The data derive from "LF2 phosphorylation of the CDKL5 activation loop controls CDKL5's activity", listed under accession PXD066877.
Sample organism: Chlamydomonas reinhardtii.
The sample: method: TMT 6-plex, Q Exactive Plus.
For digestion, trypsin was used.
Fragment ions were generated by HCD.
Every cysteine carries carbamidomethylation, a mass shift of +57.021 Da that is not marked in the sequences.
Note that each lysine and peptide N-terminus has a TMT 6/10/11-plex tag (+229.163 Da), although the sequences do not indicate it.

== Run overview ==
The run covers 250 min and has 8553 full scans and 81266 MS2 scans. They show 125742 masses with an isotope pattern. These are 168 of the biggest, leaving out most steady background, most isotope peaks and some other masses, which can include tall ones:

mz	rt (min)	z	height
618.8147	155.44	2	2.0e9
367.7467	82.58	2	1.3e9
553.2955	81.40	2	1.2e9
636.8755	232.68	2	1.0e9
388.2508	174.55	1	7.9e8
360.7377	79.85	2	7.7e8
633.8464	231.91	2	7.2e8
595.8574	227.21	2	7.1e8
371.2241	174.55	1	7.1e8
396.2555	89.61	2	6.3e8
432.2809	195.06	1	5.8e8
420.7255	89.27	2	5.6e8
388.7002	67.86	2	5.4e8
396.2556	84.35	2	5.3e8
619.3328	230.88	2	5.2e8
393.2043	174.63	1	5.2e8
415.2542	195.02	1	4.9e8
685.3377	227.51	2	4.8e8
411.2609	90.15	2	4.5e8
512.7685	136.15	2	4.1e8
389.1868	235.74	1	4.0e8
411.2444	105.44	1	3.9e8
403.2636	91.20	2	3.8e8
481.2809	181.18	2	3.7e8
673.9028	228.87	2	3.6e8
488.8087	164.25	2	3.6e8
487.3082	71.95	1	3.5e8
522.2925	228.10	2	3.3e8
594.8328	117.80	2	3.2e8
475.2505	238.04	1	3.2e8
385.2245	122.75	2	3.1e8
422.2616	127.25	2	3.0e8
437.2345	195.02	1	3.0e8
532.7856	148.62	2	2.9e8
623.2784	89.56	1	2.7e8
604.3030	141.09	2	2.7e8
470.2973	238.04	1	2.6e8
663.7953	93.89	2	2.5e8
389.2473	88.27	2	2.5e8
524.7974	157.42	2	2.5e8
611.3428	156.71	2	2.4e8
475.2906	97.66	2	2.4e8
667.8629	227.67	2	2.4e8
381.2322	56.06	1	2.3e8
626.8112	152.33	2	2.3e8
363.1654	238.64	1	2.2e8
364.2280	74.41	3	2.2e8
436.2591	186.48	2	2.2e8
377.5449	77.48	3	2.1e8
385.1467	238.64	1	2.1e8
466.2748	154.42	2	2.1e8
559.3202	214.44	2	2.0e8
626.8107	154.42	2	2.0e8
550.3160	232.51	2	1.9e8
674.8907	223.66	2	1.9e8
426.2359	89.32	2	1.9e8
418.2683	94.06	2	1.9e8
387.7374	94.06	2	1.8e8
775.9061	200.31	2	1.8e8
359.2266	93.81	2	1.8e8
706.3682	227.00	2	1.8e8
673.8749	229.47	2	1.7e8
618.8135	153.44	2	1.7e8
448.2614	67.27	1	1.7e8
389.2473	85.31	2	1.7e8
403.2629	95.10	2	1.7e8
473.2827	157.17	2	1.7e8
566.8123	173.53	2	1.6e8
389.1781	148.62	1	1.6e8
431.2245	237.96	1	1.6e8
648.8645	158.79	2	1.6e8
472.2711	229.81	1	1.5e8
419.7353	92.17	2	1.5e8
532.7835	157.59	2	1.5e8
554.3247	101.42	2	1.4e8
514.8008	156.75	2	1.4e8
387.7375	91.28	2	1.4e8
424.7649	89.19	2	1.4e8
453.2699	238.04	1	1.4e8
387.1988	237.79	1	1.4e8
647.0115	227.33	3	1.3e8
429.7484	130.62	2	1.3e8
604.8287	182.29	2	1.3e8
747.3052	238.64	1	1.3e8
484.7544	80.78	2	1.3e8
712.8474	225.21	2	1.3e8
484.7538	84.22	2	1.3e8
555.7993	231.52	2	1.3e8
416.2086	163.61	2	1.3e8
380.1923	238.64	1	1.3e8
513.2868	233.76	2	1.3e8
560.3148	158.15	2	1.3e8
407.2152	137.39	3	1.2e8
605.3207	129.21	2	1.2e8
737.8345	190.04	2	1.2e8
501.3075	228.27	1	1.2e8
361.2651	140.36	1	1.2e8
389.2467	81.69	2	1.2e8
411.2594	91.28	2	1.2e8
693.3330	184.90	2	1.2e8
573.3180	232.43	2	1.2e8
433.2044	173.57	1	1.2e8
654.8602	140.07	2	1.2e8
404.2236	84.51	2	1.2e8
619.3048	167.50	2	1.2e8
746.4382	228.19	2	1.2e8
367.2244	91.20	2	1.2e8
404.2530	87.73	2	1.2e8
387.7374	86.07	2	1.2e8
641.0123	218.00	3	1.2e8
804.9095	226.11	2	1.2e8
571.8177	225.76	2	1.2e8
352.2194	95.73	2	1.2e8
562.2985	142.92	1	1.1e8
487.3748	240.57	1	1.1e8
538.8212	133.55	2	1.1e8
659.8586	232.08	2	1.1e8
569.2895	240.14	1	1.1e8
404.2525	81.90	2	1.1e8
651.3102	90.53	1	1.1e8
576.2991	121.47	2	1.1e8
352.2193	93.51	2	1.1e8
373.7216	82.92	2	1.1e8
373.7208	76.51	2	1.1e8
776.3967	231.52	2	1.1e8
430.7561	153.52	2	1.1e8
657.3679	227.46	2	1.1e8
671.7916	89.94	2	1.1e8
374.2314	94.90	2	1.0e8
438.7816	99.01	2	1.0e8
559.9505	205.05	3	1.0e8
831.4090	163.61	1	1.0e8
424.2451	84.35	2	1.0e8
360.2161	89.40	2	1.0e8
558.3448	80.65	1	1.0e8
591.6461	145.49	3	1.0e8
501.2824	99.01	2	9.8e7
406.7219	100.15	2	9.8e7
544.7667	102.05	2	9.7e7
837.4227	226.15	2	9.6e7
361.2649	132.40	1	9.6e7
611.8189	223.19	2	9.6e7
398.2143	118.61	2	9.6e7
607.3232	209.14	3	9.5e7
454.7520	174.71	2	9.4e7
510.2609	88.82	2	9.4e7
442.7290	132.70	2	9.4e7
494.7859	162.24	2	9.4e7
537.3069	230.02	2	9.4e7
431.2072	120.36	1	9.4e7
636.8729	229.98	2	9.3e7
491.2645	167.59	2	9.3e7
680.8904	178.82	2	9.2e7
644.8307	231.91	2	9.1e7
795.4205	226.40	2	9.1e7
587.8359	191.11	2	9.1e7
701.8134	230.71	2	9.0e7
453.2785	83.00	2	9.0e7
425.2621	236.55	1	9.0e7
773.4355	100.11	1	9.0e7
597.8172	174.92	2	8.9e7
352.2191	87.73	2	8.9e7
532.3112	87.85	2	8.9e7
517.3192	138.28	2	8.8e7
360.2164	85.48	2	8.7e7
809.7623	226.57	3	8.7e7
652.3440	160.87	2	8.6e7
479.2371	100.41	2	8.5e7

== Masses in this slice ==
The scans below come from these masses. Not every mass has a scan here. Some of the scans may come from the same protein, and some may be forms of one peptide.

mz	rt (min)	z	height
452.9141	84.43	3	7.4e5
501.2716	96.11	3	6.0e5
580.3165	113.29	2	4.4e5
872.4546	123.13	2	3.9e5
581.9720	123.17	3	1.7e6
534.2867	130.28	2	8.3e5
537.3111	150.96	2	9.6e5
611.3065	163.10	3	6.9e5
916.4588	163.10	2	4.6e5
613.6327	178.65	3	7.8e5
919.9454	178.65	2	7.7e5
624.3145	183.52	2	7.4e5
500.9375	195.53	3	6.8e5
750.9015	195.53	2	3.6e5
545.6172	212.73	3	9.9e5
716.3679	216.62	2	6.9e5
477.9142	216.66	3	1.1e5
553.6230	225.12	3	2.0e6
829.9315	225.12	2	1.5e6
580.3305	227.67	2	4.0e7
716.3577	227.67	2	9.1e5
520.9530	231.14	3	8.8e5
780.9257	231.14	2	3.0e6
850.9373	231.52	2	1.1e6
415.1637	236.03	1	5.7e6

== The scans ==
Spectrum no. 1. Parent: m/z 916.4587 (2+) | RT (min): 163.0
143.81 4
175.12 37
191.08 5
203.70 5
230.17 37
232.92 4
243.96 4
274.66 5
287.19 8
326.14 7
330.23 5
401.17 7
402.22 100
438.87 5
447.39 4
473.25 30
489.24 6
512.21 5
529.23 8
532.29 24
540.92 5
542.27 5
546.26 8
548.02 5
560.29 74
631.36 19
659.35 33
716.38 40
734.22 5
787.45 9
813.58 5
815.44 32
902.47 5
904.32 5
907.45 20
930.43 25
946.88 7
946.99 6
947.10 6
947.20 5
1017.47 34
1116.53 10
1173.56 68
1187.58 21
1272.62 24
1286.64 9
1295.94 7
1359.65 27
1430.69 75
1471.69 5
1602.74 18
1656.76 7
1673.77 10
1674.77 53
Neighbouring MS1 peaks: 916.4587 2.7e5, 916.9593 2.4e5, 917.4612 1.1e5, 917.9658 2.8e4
Putative peptide: GDASVGVSGGGGGVGAGGER
Estimated probability: 99%
Source protein: Uncharacterized protein (CHLRE_03g144544v5, A0A2K3DV43)
Annotated peaks:
  402.22 b2
  1430.69 y18
  560.29 b4
  1173.56 y15
  716.38 b6
  175.12 y1
  230.17 tag ion
  1017.47 y13
  659.35 b5
  815.44 b7
  473.25 b3
  1359.65 y17
  930.43 y12
  532.29 a4
  1272.62 y16
  1187.58 b13
  907.45 precursor-H2O++
  631.36 a5
  1116.53 y14
  787.45 a7
  287.19 b1
  529.23 y6-NH3
  546.26 y6
  401.17 y4-NH3
  489.24 y5
  902.47 b8
  542.27 b4-H2O

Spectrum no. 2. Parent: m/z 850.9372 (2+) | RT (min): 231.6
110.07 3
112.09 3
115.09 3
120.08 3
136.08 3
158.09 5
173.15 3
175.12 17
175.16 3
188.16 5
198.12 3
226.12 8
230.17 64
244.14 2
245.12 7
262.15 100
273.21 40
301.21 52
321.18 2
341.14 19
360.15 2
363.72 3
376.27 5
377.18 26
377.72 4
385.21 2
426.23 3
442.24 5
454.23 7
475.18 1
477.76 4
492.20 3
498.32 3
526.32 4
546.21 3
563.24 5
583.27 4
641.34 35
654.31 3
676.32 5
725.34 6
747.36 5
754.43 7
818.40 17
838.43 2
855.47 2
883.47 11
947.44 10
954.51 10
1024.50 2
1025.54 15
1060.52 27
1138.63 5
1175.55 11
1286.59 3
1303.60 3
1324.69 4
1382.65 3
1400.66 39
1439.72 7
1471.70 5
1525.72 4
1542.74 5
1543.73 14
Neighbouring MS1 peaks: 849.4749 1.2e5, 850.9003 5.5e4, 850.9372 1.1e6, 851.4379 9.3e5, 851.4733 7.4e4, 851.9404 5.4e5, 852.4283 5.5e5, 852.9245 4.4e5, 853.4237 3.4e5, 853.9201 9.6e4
Putative peptide: APQDIEAAIADDSR
Estimated probability: 99%
Source protein: Phosphatidic acid phosphatase type 2/haloperoxidase domain-containing protein (CHLRE_05g230900v5, A0A2K3DRZ1)
Annotated peaks:
  262.15 y2
  230.17 tag ion
  301.21 b1
  273.21 a1
  1400.66 y13
  641.34 b4
  1060.52 y10
  377.18 y3
  341.14 internal PQD
  175.12 y1
  818.40 y8
  1025.54 b8
  1175.55 y11
  883.47 b6
  947.44 y9
  954.51 b7
  226.12 internal PQ
  245.12 y2-NH3
  754.43 b5
  1439.72 b12
  454.23 internal PQDI
  158.09 y1-NH3
  747.36 y7
  563.24 y5
  1138.63 b9
  676.32 y6
  1324.69 b11
  583.27 internal PQDIE
  526.32 b3
  112.09 immonium R-NH3
  492.20 y4
  546.21 y5-NH3
  498.32 a3
  1303.60 y12
  198.12 internal PQ-CO
  1382.65 y13-H2O
  654.31 internal PQDIEA
  1286.59 y12-NH3
  244.14 y2-H2O
  360.15 y3-NH3
  385.21 internal IEAA
  855.47 a6
  475.18 y4-NH3

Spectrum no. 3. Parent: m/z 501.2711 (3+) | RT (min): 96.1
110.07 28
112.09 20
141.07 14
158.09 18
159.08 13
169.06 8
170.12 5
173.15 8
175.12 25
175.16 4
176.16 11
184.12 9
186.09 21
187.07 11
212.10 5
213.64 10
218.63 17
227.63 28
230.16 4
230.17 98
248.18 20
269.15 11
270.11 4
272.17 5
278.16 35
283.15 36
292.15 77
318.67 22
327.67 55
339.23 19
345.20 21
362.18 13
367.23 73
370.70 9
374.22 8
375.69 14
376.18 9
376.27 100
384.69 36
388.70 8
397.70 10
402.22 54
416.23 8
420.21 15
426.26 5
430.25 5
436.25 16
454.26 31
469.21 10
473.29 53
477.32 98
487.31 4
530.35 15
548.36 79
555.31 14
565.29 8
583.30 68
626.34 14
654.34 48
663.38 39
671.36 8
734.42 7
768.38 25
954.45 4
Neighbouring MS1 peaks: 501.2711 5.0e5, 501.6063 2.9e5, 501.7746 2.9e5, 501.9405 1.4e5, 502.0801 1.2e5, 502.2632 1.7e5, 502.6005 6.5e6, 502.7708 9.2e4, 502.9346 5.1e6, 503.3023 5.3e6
Putative peptide: HSEANADATK
Estimated probability: 99%
Source protein: Protein SGT1 homolog (CHLRE_12g513600v5, A0A2K3D3K8)
Annotated peaks:
  376.27 y1
  477.32 y2
  230.17 tag ion
  548.36 y3
  292.15 b3++
  367.23 b1
  583.30 b3
  327.67 b4++
  654.34 b4
  663.38 y4
  384.69 b5++
  283.15 b3-H2O++
  454.26 b2
  227.63 b2++
  110.07 immonium H
  768.38 b5
  318.67 b4-H2O++
  186.09 internal AN
  339.23 a1
  158.09 internal AN-CO
  218.63 b2-H2O++
  436.25 b2-H2O
  420.21 b6++
  530.35 y3-H2O
  626.34 a4
  375.69 b5-H2O++
  555.31 a3
  159.08 internal AD-CO
  187.07 internal AD
  469.21 b7-NH3++
  376.18 b5-NH3++
  184.12 b1++
  565.29 b3-H2O
  734.42 y5
  426.26 a2
  954.45 b7
  230.16 y2-H2O++

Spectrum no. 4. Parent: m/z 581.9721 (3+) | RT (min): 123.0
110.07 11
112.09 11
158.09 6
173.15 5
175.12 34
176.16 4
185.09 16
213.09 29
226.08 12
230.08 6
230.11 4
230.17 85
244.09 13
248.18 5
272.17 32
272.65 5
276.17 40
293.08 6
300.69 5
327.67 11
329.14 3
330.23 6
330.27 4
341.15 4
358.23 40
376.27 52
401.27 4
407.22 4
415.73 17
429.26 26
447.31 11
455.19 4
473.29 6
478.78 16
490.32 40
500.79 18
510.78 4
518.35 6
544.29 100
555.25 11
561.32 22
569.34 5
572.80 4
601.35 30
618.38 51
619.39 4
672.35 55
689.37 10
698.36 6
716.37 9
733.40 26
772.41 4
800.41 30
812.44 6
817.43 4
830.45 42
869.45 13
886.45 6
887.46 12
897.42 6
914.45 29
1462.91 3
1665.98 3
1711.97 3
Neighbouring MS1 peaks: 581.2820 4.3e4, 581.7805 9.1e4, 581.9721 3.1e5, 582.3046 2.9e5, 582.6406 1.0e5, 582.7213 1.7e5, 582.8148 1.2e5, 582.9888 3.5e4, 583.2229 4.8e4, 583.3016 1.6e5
Putative peptide: QADQQNPDQNK
Estimated probability: 99%
Source protein: non-specific serine/threonine protein kinase (CHLRE_16g661100v5, A0A2K3CTL5)
Annotated peaks:
  544.29 b3
  230.17 tag ion
  672.35 b4
  376.27 y1
  618.38 y3
  830.45 y5
  490.32 y2
  358.23 b1
  800.41 b5
  601.35 y3-NH3
  213.09 internal PD
  914.45 b6
  429.26 b2
  733.40 y4
  415.73 y5++
  185.09 internal PD-CO
  244.09 internal DQ
  716.37 y4-NH3
  330.23 a1
  886.45 a6
  897.42 b6-NH3
  812.44 y5-H2O
  473.29 y2-NH3
  772.41 a5
  341.15 internal PDQ
  407.22 y5-NH3++
  401.27 a2
  455.19 internal QNPD

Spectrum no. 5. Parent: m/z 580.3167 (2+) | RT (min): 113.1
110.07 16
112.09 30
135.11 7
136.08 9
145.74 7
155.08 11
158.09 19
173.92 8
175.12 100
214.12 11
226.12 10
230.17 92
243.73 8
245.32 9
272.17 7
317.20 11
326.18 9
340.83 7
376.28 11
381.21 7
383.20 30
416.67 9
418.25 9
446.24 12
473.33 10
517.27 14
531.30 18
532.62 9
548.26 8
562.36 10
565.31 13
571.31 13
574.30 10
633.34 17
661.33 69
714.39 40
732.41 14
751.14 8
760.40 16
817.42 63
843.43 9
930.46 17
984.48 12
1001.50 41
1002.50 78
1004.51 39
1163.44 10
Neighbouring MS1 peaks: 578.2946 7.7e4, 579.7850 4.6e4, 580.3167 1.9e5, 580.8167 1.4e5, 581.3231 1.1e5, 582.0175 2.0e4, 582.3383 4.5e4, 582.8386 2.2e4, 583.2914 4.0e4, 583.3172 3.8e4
Putative peptide: none found

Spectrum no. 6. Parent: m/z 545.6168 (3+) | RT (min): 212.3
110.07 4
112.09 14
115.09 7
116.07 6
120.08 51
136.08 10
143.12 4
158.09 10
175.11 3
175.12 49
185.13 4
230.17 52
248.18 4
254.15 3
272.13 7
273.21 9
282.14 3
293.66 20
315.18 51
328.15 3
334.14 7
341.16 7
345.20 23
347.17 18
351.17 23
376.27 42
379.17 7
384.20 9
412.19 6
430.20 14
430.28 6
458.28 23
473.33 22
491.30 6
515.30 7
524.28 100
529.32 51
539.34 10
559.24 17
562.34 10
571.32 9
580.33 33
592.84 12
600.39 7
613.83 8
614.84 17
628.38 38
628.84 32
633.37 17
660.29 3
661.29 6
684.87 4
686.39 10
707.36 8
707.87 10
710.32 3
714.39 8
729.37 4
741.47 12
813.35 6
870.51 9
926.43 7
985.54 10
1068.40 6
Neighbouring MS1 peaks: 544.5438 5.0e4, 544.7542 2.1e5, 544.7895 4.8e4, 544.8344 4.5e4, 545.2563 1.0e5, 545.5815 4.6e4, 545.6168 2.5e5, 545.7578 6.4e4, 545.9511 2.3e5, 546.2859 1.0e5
Putative peptide: DIAVLEDRN[Deamidated]GM[Oxidation]R
Estimated probability: 99%
Source protein: non-specific serine/threonine protein kinase (CHLRE_16g661100v5, A0A2K3CTL5)
Annotated peaks:
  524.28 precursor-CH4SO+++
  230.17 tag ion
  529.32 b3
  315.18 y3-CH4SO
  175.12 y1
  628.38 b4
  628.84 b9++
  458.28 b2
  345.20 b1
  112.09 immonium R-NH3
  430.20 y4-CH4SO
  741.47 b5
  158.09 y1-NH3
  985.54 b7
  870.51 b6
  571.32 b8++
  379.17 y3
  600.39 a4
  430.28 a2

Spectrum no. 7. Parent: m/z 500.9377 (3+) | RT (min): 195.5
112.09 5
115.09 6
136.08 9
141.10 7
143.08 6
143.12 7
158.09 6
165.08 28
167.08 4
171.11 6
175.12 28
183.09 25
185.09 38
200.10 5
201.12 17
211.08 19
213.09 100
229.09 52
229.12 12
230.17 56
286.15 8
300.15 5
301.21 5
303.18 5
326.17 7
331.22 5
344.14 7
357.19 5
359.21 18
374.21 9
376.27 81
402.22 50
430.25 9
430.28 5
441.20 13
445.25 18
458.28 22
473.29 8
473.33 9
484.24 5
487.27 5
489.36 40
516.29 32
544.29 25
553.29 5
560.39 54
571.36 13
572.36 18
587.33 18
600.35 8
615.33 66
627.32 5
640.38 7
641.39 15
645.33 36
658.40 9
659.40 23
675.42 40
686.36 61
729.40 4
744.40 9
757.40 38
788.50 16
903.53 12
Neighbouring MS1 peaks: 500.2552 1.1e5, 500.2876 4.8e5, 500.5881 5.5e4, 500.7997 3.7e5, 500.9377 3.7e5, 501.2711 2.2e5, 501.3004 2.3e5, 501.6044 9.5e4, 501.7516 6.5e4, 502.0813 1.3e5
Putative peptide: AEGGAAAVEAAAQR
Estimated probability: 99%
Source protein: non-specific serine/threonine protein kinase (CHLRE_11g467568v5, A0A2K3D7A2)
Annotated peaks:
  615.33 b5
  686.36 b6
  230.17 tag ion
  757.40 b7
  645.33 y6
  516.29 y5
  175.12 y1
  544.29 b4
  587.33 a5
  445.25 y4
  430.25 b2
  744.40 y7
  374.21 y3
  286.15 y2-NH3
  158.09 y1-NH3
  300.15 internal AVE
  357.19 y3-NH3
  200.10 internal GAA
  627.32 y6-H2O
  303.18 y2
  301.21 b1
  112.09 immonium R-NH3
  487.27 b3
  729.40 a7

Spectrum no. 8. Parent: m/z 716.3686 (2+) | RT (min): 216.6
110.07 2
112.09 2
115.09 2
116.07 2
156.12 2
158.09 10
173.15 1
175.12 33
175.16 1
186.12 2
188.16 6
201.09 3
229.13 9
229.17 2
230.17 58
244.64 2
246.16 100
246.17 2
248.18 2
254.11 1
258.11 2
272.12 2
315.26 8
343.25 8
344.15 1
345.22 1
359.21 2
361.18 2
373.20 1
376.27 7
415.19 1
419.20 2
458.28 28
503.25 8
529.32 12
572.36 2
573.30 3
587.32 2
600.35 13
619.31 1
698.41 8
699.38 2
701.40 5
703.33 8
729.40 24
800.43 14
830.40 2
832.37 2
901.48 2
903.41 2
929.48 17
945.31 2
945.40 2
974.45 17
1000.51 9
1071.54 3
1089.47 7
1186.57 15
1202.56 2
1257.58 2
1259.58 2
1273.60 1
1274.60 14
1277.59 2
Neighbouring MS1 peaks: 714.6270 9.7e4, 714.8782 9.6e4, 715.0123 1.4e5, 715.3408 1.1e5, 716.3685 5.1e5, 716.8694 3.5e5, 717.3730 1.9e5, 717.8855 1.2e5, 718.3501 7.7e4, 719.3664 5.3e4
Putative peptide: LDAAEAEAADAR
Estimated probability: 99%
Source protein: Uncharacterized protein (CHLRE_03g144544v5, A0A2K3DV43)
Annotated peaks:
  246.16 y2
  230.17 tag ion
  175.12 y1
  458.28 b2
  729.40 b5
  929.48 b7
  974.45 y10
  1186.57 b10
  800.43 b6
  600.35 b4
  529.32 b3
  158.09 y1-NH3
  229.13 y2-NH3
  1000.51 b8
  343.25 b1
  503.25 y5
  703.33 y7
  315.26 a1
  1089.47 y11
  701.40 a5
  1071.54 b9
  201.09 internal AE
  112.09 immonium R-NH3
  258.11 internal DAA
  272.12 internal AAE
  572.36 a4
  832.37 y8
  903.41 y9
  361.18 y3
  901.48 a7
  415.19 y4-NH3
  254.11 internal AAE-H2O
  344.15 y3-NH3

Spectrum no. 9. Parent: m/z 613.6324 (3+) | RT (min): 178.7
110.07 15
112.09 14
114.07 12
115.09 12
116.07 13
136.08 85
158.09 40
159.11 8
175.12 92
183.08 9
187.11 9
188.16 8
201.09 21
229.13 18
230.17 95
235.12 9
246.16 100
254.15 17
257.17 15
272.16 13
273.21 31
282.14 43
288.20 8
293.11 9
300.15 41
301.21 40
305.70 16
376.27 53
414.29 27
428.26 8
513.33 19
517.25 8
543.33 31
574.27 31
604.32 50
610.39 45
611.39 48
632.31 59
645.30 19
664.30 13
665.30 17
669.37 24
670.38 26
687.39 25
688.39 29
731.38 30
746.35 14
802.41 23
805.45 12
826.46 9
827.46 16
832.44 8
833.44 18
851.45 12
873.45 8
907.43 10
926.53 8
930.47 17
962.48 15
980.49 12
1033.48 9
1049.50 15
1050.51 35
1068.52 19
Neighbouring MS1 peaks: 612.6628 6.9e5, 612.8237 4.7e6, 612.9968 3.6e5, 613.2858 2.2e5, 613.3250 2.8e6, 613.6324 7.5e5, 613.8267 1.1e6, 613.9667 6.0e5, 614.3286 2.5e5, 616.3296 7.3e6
Putative peptide: ASEDVAAGYTAGGGGGGGR
Estimated probability: 99%
Source protein: Uncharacterized protein (CHLRE_03g144544v5, A0A2K3DV43)
Annotated peaks:
  230.17 tag ion
  175.12 y1
  136.08 immonium Y
  632.31 b4
  158.09 y1-NH3
  301.21 b1
  273.21 a1
  574.27 y8
  731.38 b5
  802.41 b6
  645.30 y9
  930.47 b8
  112.09 immonium R-NH3
  746.35 y10
  873.45 b7
  517.25 y7

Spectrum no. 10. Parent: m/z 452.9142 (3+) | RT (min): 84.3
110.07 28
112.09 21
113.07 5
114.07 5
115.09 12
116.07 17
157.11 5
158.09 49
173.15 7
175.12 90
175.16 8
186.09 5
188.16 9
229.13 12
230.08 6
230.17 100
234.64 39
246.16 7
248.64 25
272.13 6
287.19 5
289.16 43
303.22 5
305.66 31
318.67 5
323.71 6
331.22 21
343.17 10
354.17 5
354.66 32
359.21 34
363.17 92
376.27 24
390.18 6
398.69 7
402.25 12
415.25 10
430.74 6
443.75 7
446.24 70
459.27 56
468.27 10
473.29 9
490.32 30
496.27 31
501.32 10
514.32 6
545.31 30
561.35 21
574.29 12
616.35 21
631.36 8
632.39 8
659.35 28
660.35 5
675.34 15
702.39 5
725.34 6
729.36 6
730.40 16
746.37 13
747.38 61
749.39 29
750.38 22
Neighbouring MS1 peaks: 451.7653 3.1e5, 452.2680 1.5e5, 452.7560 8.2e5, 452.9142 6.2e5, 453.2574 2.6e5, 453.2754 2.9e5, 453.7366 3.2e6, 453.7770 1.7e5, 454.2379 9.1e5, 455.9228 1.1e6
Putative peptide: EHNDAANK
Estimated probability: 99%
Source protein: Uncharacterized protein (CHLRE_06g299100v5, A0A2K3DR00)
Annotated peaks:
  230.17 tag ion
  363.17 b4++
  359.21 b1
  354.66 b4-NH3++
  496.27 b2
  305.66 b3++
  490.32 y2
  110.07 immonium H
  248.64 b2++
  376.27 y1
  331.22 a1
  561.35 y3
  468.27 a2
  473.29 y2-NH3
  632.39 y4
  398.69 b5++
  725.34 b4
  390.18 b5-NH3++
  354.17 b4-H2O++

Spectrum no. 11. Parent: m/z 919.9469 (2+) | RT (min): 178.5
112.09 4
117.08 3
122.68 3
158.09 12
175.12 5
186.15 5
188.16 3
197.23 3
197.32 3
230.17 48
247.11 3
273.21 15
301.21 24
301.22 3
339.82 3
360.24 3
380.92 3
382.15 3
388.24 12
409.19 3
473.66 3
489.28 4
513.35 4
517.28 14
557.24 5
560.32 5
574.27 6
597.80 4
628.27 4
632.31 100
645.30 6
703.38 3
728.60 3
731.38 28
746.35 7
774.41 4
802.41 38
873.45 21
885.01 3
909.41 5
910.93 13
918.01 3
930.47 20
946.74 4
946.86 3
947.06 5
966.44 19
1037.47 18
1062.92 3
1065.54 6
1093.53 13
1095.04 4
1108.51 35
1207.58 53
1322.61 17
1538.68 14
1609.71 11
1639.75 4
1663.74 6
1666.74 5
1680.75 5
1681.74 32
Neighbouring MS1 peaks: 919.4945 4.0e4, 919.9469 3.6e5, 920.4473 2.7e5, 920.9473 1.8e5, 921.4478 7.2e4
The same neutral mass as scan 9, in a different charge state and at about the same time. The peaks in common include that scan's b5, b6, b7, b8, y1, y8, y9 and y10.
Putative peptide: ASEDVAAGYTAGGGGGGGR
Estimated probability: 99%
Source protein: Uncharacterized protein (CHLRE_03g144544v5, A0A2K3DV43)
Annotated peaks:
  632.31 b4
  1207.58 y15
  230.17 tag ion
  802.41 b6
  1108.51 y14
  731.38 b5
  301.21 b1
  873.45 b7
  930.47 b8
  966.44 y12
  1037.47 y13
  1322.61 y16
  273.21 a1
  1538.68 y18
  517.28 b3
  1093.53 b9
  910.93 precursor-H2O++
  158.09 y1-NH3
  388.24 b2
  746.35 y10
  645.30 y9
  574.27 y8
  1065.54 a9
  175.12 y1
  909.41 y11
  557.24 y8-NH3
  489.28 a3
  112.09 immonium R-NH3
  774.41 a6
  628.27 y9-NH3
  360.24 a2
  703.38 a5

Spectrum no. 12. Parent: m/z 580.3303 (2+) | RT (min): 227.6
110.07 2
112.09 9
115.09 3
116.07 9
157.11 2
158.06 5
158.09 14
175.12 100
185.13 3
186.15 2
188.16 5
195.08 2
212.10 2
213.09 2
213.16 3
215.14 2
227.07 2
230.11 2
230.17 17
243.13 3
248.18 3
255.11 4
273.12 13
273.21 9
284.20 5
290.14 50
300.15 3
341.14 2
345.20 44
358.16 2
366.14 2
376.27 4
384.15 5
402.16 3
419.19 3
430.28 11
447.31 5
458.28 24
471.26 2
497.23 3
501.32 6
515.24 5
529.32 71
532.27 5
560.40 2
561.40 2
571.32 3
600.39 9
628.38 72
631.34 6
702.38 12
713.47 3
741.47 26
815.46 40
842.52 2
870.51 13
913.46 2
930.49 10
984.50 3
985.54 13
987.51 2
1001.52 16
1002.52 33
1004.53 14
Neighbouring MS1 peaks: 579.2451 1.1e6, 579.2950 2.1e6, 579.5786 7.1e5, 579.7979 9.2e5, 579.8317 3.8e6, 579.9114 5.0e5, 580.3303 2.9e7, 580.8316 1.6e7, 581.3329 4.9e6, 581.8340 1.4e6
Compared with scan 6, this peptide measures about 475.18 Da lighter. Recurring here: scan 6's b1, b2, b3, b4, b5, b6, b7 and y1.
Putative peptide: DIAVLEDR
Estimated probability: 99%
Source protein: non-specific serine/threonine protein kinase (CHLRE_16g661100v5, A0A2K3CTL5)
Annotated peaks:
  175.12 y1
  628.38 b4
  529.32 b3
  290.14 y2
  345.20 b1
  815.46 y7
  741.47 b5
  458.28 b2
  230.17 tag ion
  158.09 y1-NH3
  985.54 b7
  870.51 b6
  273.12 y2-NH3
  702.38 y6
  430.28 a2
  112.09 immonium R-NH3
  600.39 a4
  631.34 y5
  501.32 a3
  284.20 internal IAV
  515.24 y4-NH3
  532.27 y4
  402.16 y3-NH3
  243.13 internal LE
  419.19 y3
  571.32 precursor-H2O++
  713.47 a5
  185.13 internal IA
  213.16 internal VL
  358.16 internal LED
  842.52 a6
  215.14 internal LE-CO
  157.11 y1-H2O

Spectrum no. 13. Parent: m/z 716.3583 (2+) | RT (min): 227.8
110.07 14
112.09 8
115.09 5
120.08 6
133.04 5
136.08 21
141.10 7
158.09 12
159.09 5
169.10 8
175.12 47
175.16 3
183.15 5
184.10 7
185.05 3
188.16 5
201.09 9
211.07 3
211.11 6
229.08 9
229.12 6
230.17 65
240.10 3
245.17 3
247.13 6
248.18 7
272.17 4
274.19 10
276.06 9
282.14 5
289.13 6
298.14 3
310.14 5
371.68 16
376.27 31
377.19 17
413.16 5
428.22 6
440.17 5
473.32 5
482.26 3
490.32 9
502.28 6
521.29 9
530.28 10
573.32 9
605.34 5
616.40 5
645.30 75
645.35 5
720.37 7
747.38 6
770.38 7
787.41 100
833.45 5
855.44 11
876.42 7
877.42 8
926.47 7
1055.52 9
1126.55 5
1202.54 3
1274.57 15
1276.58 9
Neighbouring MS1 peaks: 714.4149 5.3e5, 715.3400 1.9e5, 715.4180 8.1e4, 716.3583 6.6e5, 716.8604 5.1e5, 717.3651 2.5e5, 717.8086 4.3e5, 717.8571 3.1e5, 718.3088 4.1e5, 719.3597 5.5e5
Putative peptide: GGGEDPLAEAMR
Estimated probability: 99%
Source protein: Uncharacterized protein (CHLRE_03g144544v5, A0A2K3DV43)
Annotated peaks:
  787.41 y7
  645.30 b5
  230.17 tag ion
  175.12 y1
  377.19 y3
  158.09 y1-NH3
  855.44 b7
  530.28 b4
  1055.52 b9
  201.09 internal AE
  112.09 immonium R-NH3
  926.47 b8
  770.38 y7-NH3
  289.13 y2-NH3
  502.28 a4
  1126.55 b10
  482.26 internal PLAEA

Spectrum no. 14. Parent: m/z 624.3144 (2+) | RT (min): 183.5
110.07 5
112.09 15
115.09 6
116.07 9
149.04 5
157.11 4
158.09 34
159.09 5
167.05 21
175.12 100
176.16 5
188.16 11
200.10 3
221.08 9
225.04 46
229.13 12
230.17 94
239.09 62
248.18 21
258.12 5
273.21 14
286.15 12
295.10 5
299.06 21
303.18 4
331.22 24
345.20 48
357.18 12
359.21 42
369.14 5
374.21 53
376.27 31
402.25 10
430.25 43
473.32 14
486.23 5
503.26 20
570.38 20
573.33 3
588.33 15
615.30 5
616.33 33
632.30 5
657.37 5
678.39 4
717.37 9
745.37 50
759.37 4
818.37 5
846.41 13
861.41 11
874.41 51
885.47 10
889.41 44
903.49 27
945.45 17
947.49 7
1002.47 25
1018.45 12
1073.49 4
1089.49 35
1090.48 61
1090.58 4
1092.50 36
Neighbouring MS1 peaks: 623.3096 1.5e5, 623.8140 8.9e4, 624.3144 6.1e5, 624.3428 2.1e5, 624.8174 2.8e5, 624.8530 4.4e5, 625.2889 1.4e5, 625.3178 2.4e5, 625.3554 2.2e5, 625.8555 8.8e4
Putative peptide: EAWEEAGAR
Estimated probability: 99%
Source protein: Uncharacterized protein (CHLRE_08g385450v5, A8IYY6)
Annotated peaks:
  175.12 y1
  230.17 tag ion
  374.21 y4
  874.41 b5
  745.37 b4
  889.41 y8
  430.25 b2
  359.21 b1
  158.09 y1-NH3
  616.33 b3
  1002.47 b7
  331.22 a1
  503.26 y5
  945.45 b6
  588.33 a3
  112.09 immonium R-NH3
  846.41 a5
  286.15 y3-NH3
  229.13 y2-NH3
  357.18 y4-NH3
  402.25 a2
  717.37 a4
  818.37 y7
  258.12 internal AW
  159.09 immonium W
  615.30 precursor-H2O++
  632.30 y6
  486.23 y5-NH3
  1073.49 b8
  157.11 y1-H2O
  303.18 y3
  200.10 internal AGA

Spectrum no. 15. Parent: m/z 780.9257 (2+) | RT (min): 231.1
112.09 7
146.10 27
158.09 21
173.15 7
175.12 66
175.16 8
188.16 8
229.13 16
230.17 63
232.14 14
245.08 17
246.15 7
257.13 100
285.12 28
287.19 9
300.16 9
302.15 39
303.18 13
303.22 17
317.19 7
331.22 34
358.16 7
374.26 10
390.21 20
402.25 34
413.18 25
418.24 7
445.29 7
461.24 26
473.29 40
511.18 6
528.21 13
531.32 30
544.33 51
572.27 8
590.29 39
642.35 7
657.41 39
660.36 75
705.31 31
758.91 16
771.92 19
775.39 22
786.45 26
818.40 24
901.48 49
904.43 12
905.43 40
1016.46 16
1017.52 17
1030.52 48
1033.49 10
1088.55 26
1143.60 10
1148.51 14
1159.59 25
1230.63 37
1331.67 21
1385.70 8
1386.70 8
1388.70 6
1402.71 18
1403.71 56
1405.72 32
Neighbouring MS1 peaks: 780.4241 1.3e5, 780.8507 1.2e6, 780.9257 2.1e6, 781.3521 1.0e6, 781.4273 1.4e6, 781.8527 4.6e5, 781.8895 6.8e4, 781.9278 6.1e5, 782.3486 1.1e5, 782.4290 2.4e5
Putative peptide: TAAALEDELTAAR
Estimated probability: 99%
Source protein: Uncharacterized protein (CHLRE_03g144544v5, A0A2K3DV43)
Annotated peaks:
  660.36 y6
  175.12 y1
  230.17 tag ion
  544.33 b4
  901.48 b7
  1030.52 b8
  473.29 b3
  657.41 b5
  1230.63 y12
  331.22 b1
  402.25 b2
  531.32 y5
  1088.55 y10
  786.45 b6
  1159.59 y11
  775.39 y7
  158.09 y1-NH3
  771.92 precursor-H2O++
  303.22 a1
  245.08 internal ED
  1017.52 y9
  229.13 y2-NH3
  904.43 y8
  374.26 a2
  1143.60 b9
  300.16 y3-NH3
  445.29 a3
  112.09 immonium R-NH3
  317.19 y3
  642.35 y6-H2O
  358.16 internal LED
  418.24 y4
  246.15 y2

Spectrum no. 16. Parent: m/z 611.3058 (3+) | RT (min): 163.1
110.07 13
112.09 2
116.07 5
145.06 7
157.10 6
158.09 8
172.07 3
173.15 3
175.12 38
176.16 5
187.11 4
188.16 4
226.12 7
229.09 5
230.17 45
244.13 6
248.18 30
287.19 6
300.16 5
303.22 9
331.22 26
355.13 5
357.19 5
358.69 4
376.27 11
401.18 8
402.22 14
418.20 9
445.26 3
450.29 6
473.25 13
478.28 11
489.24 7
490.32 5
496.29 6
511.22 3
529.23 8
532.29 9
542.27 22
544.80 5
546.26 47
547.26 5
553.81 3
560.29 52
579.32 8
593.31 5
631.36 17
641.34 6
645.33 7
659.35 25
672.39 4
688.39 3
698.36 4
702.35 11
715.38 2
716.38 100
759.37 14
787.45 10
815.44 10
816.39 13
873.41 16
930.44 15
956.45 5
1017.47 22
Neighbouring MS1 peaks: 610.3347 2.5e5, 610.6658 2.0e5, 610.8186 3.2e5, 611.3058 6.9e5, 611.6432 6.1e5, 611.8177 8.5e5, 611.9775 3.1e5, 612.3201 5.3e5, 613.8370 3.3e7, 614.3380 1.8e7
Same neutral mass as scan 1, in a different charge state and at about the same time. Shared peaks include scan 1's b5, b6, b7, y1, y5, y6, y12 and y13.
Putative peptide: GDASVGVSGGGGGVGAGGER
Estimated probability: 99%
Source protein: Uncharacterized protein (CHLRE_03g144544v5, A0A2K3DV43)
Annotated peaks:
  716.38 b6
  560.29 b4
  546.26 y6
  230.17 tag ion
  175.12 y1
  659.35 b5
  542.27 b4-H2O
  1017.47 y13
  631.36 a5
  873.41 y11
  930.44 y12
  759.37 y9
  402.22 b2
  473.25 b3
  816.39 y10
  702.35 y8
  787.45 a7
  815.44 b7
  418.20 y4
  532.29 a4
  158.09 y1-NH3
  401.18 y4-NH3
  529.23 y6-NH3
  145.06 internal SG
  645.33 y7
  489.24 y5
  226.12 internal SVG-H2O
  287.19 b1
  157.10 internal VG
  244.13 internal SVG
  641.34 b5-H2O
  229.09 internal GGGG
  187.11 internal SV
  698.36 b6-H2O
  172.07 internal GGG
  445.26 a3
  112.09 immonium R-NH3

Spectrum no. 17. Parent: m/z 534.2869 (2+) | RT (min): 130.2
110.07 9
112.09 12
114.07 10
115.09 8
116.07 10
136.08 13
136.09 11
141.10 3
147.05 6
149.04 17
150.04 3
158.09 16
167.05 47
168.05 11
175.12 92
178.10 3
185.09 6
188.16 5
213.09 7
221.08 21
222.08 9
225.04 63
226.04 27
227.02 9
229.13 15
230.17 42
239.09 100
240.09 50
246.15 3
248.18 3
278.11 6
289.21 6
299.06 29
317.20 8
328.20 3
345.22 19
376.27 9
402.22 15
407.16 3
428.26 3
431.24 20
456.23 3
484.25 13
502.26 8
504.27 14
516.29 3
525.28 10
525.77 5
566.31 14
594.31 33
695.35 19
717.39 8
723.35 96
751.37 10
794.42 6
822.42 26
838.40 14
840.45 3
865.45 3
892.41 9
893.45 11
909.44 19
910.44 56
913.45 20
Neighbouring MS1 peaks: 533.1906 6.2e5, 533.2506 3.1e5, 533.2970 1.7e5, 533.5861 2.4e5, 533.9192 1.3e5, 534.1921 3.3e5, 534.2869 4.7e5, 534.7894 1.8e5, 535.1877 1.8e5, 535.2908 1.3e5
Putative peptide: SNYEVAR
Estimated probability: 99%
Source protein: Phosphatidic acid phosphatase type 2/haloperoxidase domain-containing protein (CHLRE_05g230900v5, A0A2K3DRZ1)
Annotated peaks:
  723.35 b4
  175.12 y1
  230.17 tag ion
  594.31 b3
  822.42 b5
  431.24 b2
  695.35 a4
  345.22 y3
  158.09 y1-NH3
  229.13 y2-NH3
  566.31 a3
  136.08 immonium Y
  112.09 immonium R-NH3
  893.45 b6
  751.37 y6
  525.28 precursor-H2O++
  317.20 b1
  794.42 a5
  289.21 a1
  525.77 precursor-NH3++
  865.45 a6
  328.20 y3-NH3
  246.15 y2
  407.16 internal NYE

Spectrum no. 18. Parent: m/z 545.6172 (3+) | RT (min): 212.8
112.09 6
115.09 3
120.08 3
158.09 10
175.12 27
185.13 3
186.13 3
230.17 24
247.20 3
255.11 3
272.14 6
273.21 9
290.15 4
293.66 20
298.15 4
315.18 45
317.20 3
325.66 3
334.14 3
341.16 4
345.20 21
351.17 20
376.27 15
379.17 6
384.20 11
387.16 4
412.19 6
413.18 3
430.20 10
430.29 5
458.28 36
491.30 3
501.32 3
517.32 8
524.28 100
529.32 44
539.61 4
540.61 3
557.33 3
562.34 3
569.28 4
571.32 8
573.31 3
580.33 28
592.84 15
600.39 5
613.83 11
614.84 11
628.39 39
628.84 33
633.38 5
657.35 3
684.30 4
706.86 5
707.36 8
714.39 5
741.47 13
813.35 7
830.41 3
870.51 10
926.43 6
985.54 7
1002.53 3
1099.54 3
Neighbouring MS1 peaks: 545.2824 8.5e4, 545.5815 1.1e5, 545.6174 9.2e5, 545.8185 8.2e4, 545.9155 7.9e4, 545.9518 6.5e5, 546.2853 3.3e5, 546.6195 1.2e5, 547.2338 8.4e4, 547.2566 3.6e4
The same precursor as scan 6. The peaks in common include scan 6's b4, b5, b6, b7, b8++, b9++, y1 and y3.
Putative peptide: DIAVLEDRN[Deamidated]GM[Oxidation]R
Estimated probability: 99%
Source protein: non-specific serine/threonine protein kinase (CHLRE_16g661100v5, A0A2K3CTL5)
Annotated peaks:
  524.28 precursor-CH4SO+++
  315.18 y3-CH4SO
  529.32 b3
  628.39 b4
  458.28 b2
  628.84 b9++
  175.12 y1
  230.17 tag ion
  345.20 b1
  293.66 y5-CH4SO++
  741.47 b5
  158.09 y1-NH3
  430.20 y4-CH4SO
  870.51 b6
  571.32 b8++
  985.54 b7
  112.09 immonium R-NH3
  379.17 y3
  430.29 a2
  600.39 a4
  539.61 precursor-H2O+++
  387.16 internal DRN[Deamidated]
  657.35 b10++
  501.32 a3
  317.20 a1
  325.66 y5++

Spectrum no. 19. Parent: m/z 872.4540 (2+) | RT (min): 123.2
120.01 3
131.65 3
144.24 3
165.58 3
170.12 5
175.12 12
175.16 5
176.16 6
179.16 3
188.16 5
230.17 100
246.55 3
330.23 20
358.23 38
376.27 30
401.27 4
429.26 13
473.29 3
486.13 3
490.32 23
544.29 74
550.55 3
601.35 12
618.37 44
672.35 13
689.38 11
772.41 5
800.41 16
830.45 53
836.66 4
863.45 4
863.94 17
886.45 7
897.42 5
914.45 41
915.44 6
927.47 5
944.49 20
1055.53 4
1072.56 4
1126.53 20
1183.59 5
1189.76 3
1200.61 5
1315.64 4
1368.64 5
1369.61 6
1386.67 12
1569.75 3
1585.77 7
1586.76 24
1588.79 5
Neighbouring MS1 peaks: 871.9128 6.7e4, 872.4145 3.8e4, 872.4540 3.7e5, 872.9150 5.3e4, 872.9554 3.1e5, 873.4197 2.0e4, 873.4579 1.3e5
Same neutral mass as scan 4, at another charge and at about the same time. Shared peaks include scan 4's b3, b4, b5, b6, y1, y2, y3 and y5.
Putative peptide: QADQQNPDQNK
Estimated probability: 99%
Source protein: non-specific serine/threonine protein kinase (CHLRE_16g661100v5, A0A2K3CTL5)
Annotated peaks:
  230.17 tag ion
  544.29 b3
  830.45 y5
  618.37 y3
  914.45 b6
  358.23 b1
  376.27 y1
  490.32 y2
  330.23 a1
  944.49 y6
  1126.53 b8
  863.94 precursor-NH3++
  800.41 b5
  429.26 b2
  672.35 b4
  601.35 y3-NH3
  1386.67 y10
  886.45 a6
  772.41 a5
  1200.61 y8
  1183.59 y8-NH3
  927.47 y6-NH3
  897.42 b6-NH3
  1315.64 y9
  863.45 precursor-H2O++
  1055.53 y7-NH3
  401.27 a2
  473.29 y2-NH3

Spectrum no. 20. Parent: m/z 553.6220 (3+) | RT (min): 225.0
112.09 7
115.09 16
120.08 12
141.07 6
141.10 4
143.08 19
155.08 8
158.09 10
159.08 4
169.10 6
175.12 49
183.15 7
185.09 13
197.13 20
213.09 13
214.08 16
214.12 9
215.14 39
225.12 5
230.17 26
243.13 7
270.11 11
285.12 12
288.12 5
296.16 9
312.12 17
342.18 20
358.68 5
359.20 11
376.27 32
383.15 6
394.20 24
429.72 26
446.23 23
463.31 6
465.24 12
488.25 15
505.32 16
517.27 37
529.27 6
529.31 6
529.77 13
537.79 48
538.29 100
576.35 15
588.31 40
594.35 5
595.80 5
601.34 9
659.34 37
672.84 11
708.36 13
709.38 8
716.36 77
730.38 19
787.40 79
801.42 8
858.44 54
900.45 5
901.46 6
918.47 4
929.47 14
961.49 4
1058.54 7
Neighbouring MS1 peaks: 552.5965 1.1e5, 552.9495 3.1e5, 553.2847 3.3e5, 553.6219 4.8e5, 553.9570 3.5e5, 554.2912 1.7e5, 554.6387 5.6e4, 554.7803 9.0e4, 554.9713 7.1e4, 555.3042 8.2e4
Putative peptide: EEIDAAAAAAASPSR
Estimated probability: 99%
Source protein: Uncharacterized protein (CHLRE_16g669750v5, A0A2K3CUA6)
Annotated peaks:
  787.40 b5
  716.36 b4
  858.44 b6
  175.12 y1
  588.31 y6
  215.14 internal EI-CO
  659.34 y7
  517.27 y5
  230.17 tag ion
  446.23 y4
  342.18 y3-NH3
  143.08 internal AA
  730.38 y8
  115.09 internal AA-CO
  488.25 b2
  929.47 b7
  185.09 internal SP
  359.20 y3
  158.09 y1-NH3
  214.12 internal AAA
  601.34 b3
  801.42 y9
  243.13 internal EI
  112.09 immonium R-NH3
  141.07 internal AS-H2O
  225.12 internal EI-H2O
  159.08 internal AS

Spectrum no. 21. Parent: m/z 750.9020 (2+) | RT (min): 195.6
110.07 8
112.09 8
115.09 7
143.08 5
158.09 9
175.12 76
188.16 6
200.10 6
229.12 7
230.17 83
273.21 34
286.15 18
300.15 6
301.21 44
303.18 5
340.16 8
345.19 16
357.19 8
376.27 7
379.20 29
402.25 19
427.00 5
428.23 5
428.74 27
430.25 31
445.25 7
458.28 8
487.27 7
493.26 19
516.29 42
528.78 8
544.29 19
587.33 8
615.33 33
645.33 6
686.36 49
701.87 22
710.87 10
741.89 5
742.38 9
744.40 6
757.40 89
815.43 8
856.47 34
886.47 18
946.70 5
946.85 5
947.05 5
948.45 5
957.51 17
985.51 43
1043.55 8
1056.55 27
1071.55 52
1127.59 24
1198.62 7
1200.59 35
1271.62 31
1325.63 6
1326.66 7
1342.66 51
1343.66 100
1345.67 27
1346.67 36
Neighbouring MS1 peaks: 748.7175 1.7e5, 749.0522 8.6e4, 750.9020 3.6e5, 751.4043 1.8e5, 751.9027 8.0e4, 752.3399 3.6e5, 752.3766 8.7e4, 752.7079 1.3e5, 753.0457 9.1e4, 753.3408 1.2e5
Same neutral mass as scan 7, at another charge and at about the same time. Recurring here: that scan's b6, b7, y1, y2, y4, y5, y6 and y7.
Putative peptide: AEGGAAAVEAAAQR
Estimated probability: 99%
Source protein: non-specific serine/threonine protein kinase (CHLRE_11g467568v5, A0A2K3D7A2)
Annotated peaks:
  757.40 b7
  230.17 tag ion
  175.12 y1
  1071.55 y12
  686.36 b6
  301.21 b1
  985.51 b9
  516.29 y5
  1200.59 y13
  273.21 a1
  856.47 b8
  615.33 b5
  430.25 b2
  1056.55 b10
  1127.59 b11
  402.25 a2
  544.29 b4
  886.47 y9
  286.15 y2-NH3
  957.51 y10
  158.09 y1-NH3
  742.38 precursor-NH3++
  815.43 y8
  112.09 immonium R-NH3
  357.19 y3-NH3
  587.33 a5
  1198.62 b12
  115.09 internal AA-CO
  487.27 b3
  445.25 y4
  229.12 internal VE
  645.33 y6
  200.10 internal AQ
  744.40 y7
  300.15 internal AVE
  428.23 y4-NH3
  741.89 precursor-H2O++
  143.08 internal AA
  303.18 y2

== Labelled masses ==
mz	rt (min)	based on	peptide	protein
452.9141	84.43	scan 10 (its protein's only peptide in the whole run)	EHNDAANK	Uncharacterized protein (A0A2K3DR00) (rests on one peptide)
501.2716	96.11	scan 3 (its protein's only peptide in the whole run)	HSEANADATK	Protein SGT1 homolog (A0A2K3D3K8) (rests on one peptide)
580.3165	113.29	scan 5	no label	-
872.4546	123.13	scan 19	QADQQNPDQNK	non-specific serine/threonine protein kinase (A0A2K3CTL5)
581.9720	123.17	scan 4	QADQQNPDQNK	non-specific serine/threonine protein kinase (A0A2K3CTL5)
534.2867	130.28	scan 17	SNYEVAR	Phosphatidic acid phosphatase type 2/haloperoxidase domain-containing protein (A0A2K3DRZ1)
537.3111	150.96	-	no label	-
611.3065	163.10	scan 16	GDASVGVSGGGGGVGAGGER	Uncharacterized protein (A0A2K3DV43)
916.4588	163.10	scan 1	GDASVGVSGGGGGVGAGGER	Uncharacterized protein (A0A2K3DV43)
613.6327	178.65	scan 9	ASEDVAAGYTAGGGGGGGR	Uncharacterized protein (A0A2K3DV43)
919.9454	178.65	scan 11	ASEDVAAGYTAGGGGGGGR	Uncharacterized protein (A0A2K3DV43)
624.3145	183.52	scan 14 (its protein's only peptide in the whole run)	EAWEEAGAR	Uncharacterized protein (A8IYY6) (rests on one peptide)
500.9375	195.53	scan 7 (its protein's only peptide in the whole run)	AEGGAAAVEAAAQR	non-specific serine/threonine protein kinase (A0A2K3D7A2) (rests on one peptide)
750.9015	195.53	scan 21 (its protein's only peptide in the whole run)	AEGGAAAVEAAAQR	non-specific serine/threonine protein kinase (A0A2K3D7A2) (rests on one peptide)
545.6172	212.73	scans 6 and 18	DIAVLEDRN[Deamidated]GM[Oxidation]R	non-specific serine/threonine protein kinase (A0A2K3CTL5)
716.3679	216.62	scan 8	LDAAEAEAADAR	Uncharacterized protein (A0A2K3DV43)
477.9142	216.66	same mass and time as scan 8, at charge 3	LDAAEAEAADAR	Uncharacterized protein (A0A2K3DV43)
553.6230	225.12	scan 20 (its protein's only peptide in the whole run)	EEIDAAAAAAASPSR	Uncharacterized protein (A0A2K3CUA6) (rests on one peptide)
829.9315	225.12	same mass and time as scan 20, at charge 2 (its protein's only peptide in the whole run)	EEIDAAAAAAASPSR	Uncharacterized protein (A0A2K3CUA6) (rests on one peptide)
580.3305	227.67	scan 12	DIAVLEDR	non-specific serine/threonine protein kinase (A0A2K3CTL5)
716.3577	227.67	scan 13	GGGEDPLAEAMR	Uncharacterized protein (A0A2K3DV43)
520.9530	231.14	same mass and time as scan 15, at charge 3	TAAALEDELTAAR	Uncharacterized protein (A0A2K3DV43)
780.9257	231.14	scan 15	TAAALEDELTAAR	Uncharacterized protein (A0A2K3DV43)
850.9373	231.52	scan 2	APQDIEAAIADDSR	Phosphatidic acid phosphatase type 2/haloperoxidase domain-containing protein (A0A2K3DRZ1)
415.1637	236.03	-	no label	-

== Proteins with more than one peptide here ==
- Scans 1, 8, 9, 11, 13, 15 and 16: 5 peptides of Uncharacterized protein (CHLRE_03g144544v5, A0A2K3DV43). These scans cover residues 174-186, 355-366, 507-526, 643-654 and 659-677 of its 1159 residues.
- Scans 2 and 17: 2 peptides of Phosphatidic acid phosphatase type 2/haloperoxidase domain-containing protein (CHLRE_05g230900v5, A0A2K3DRZ1). These scans cover residues 5-18 and 107-113 of its 338 residues.
- Scans 4, 6, 12, 18 and 19: 3 peptides of non-specific serine/threonine protein kinase (CHLRE_16g661100v5, A0A2K3CTL5). These scans cover residues 314-325 and 339-349 of its 585 residues.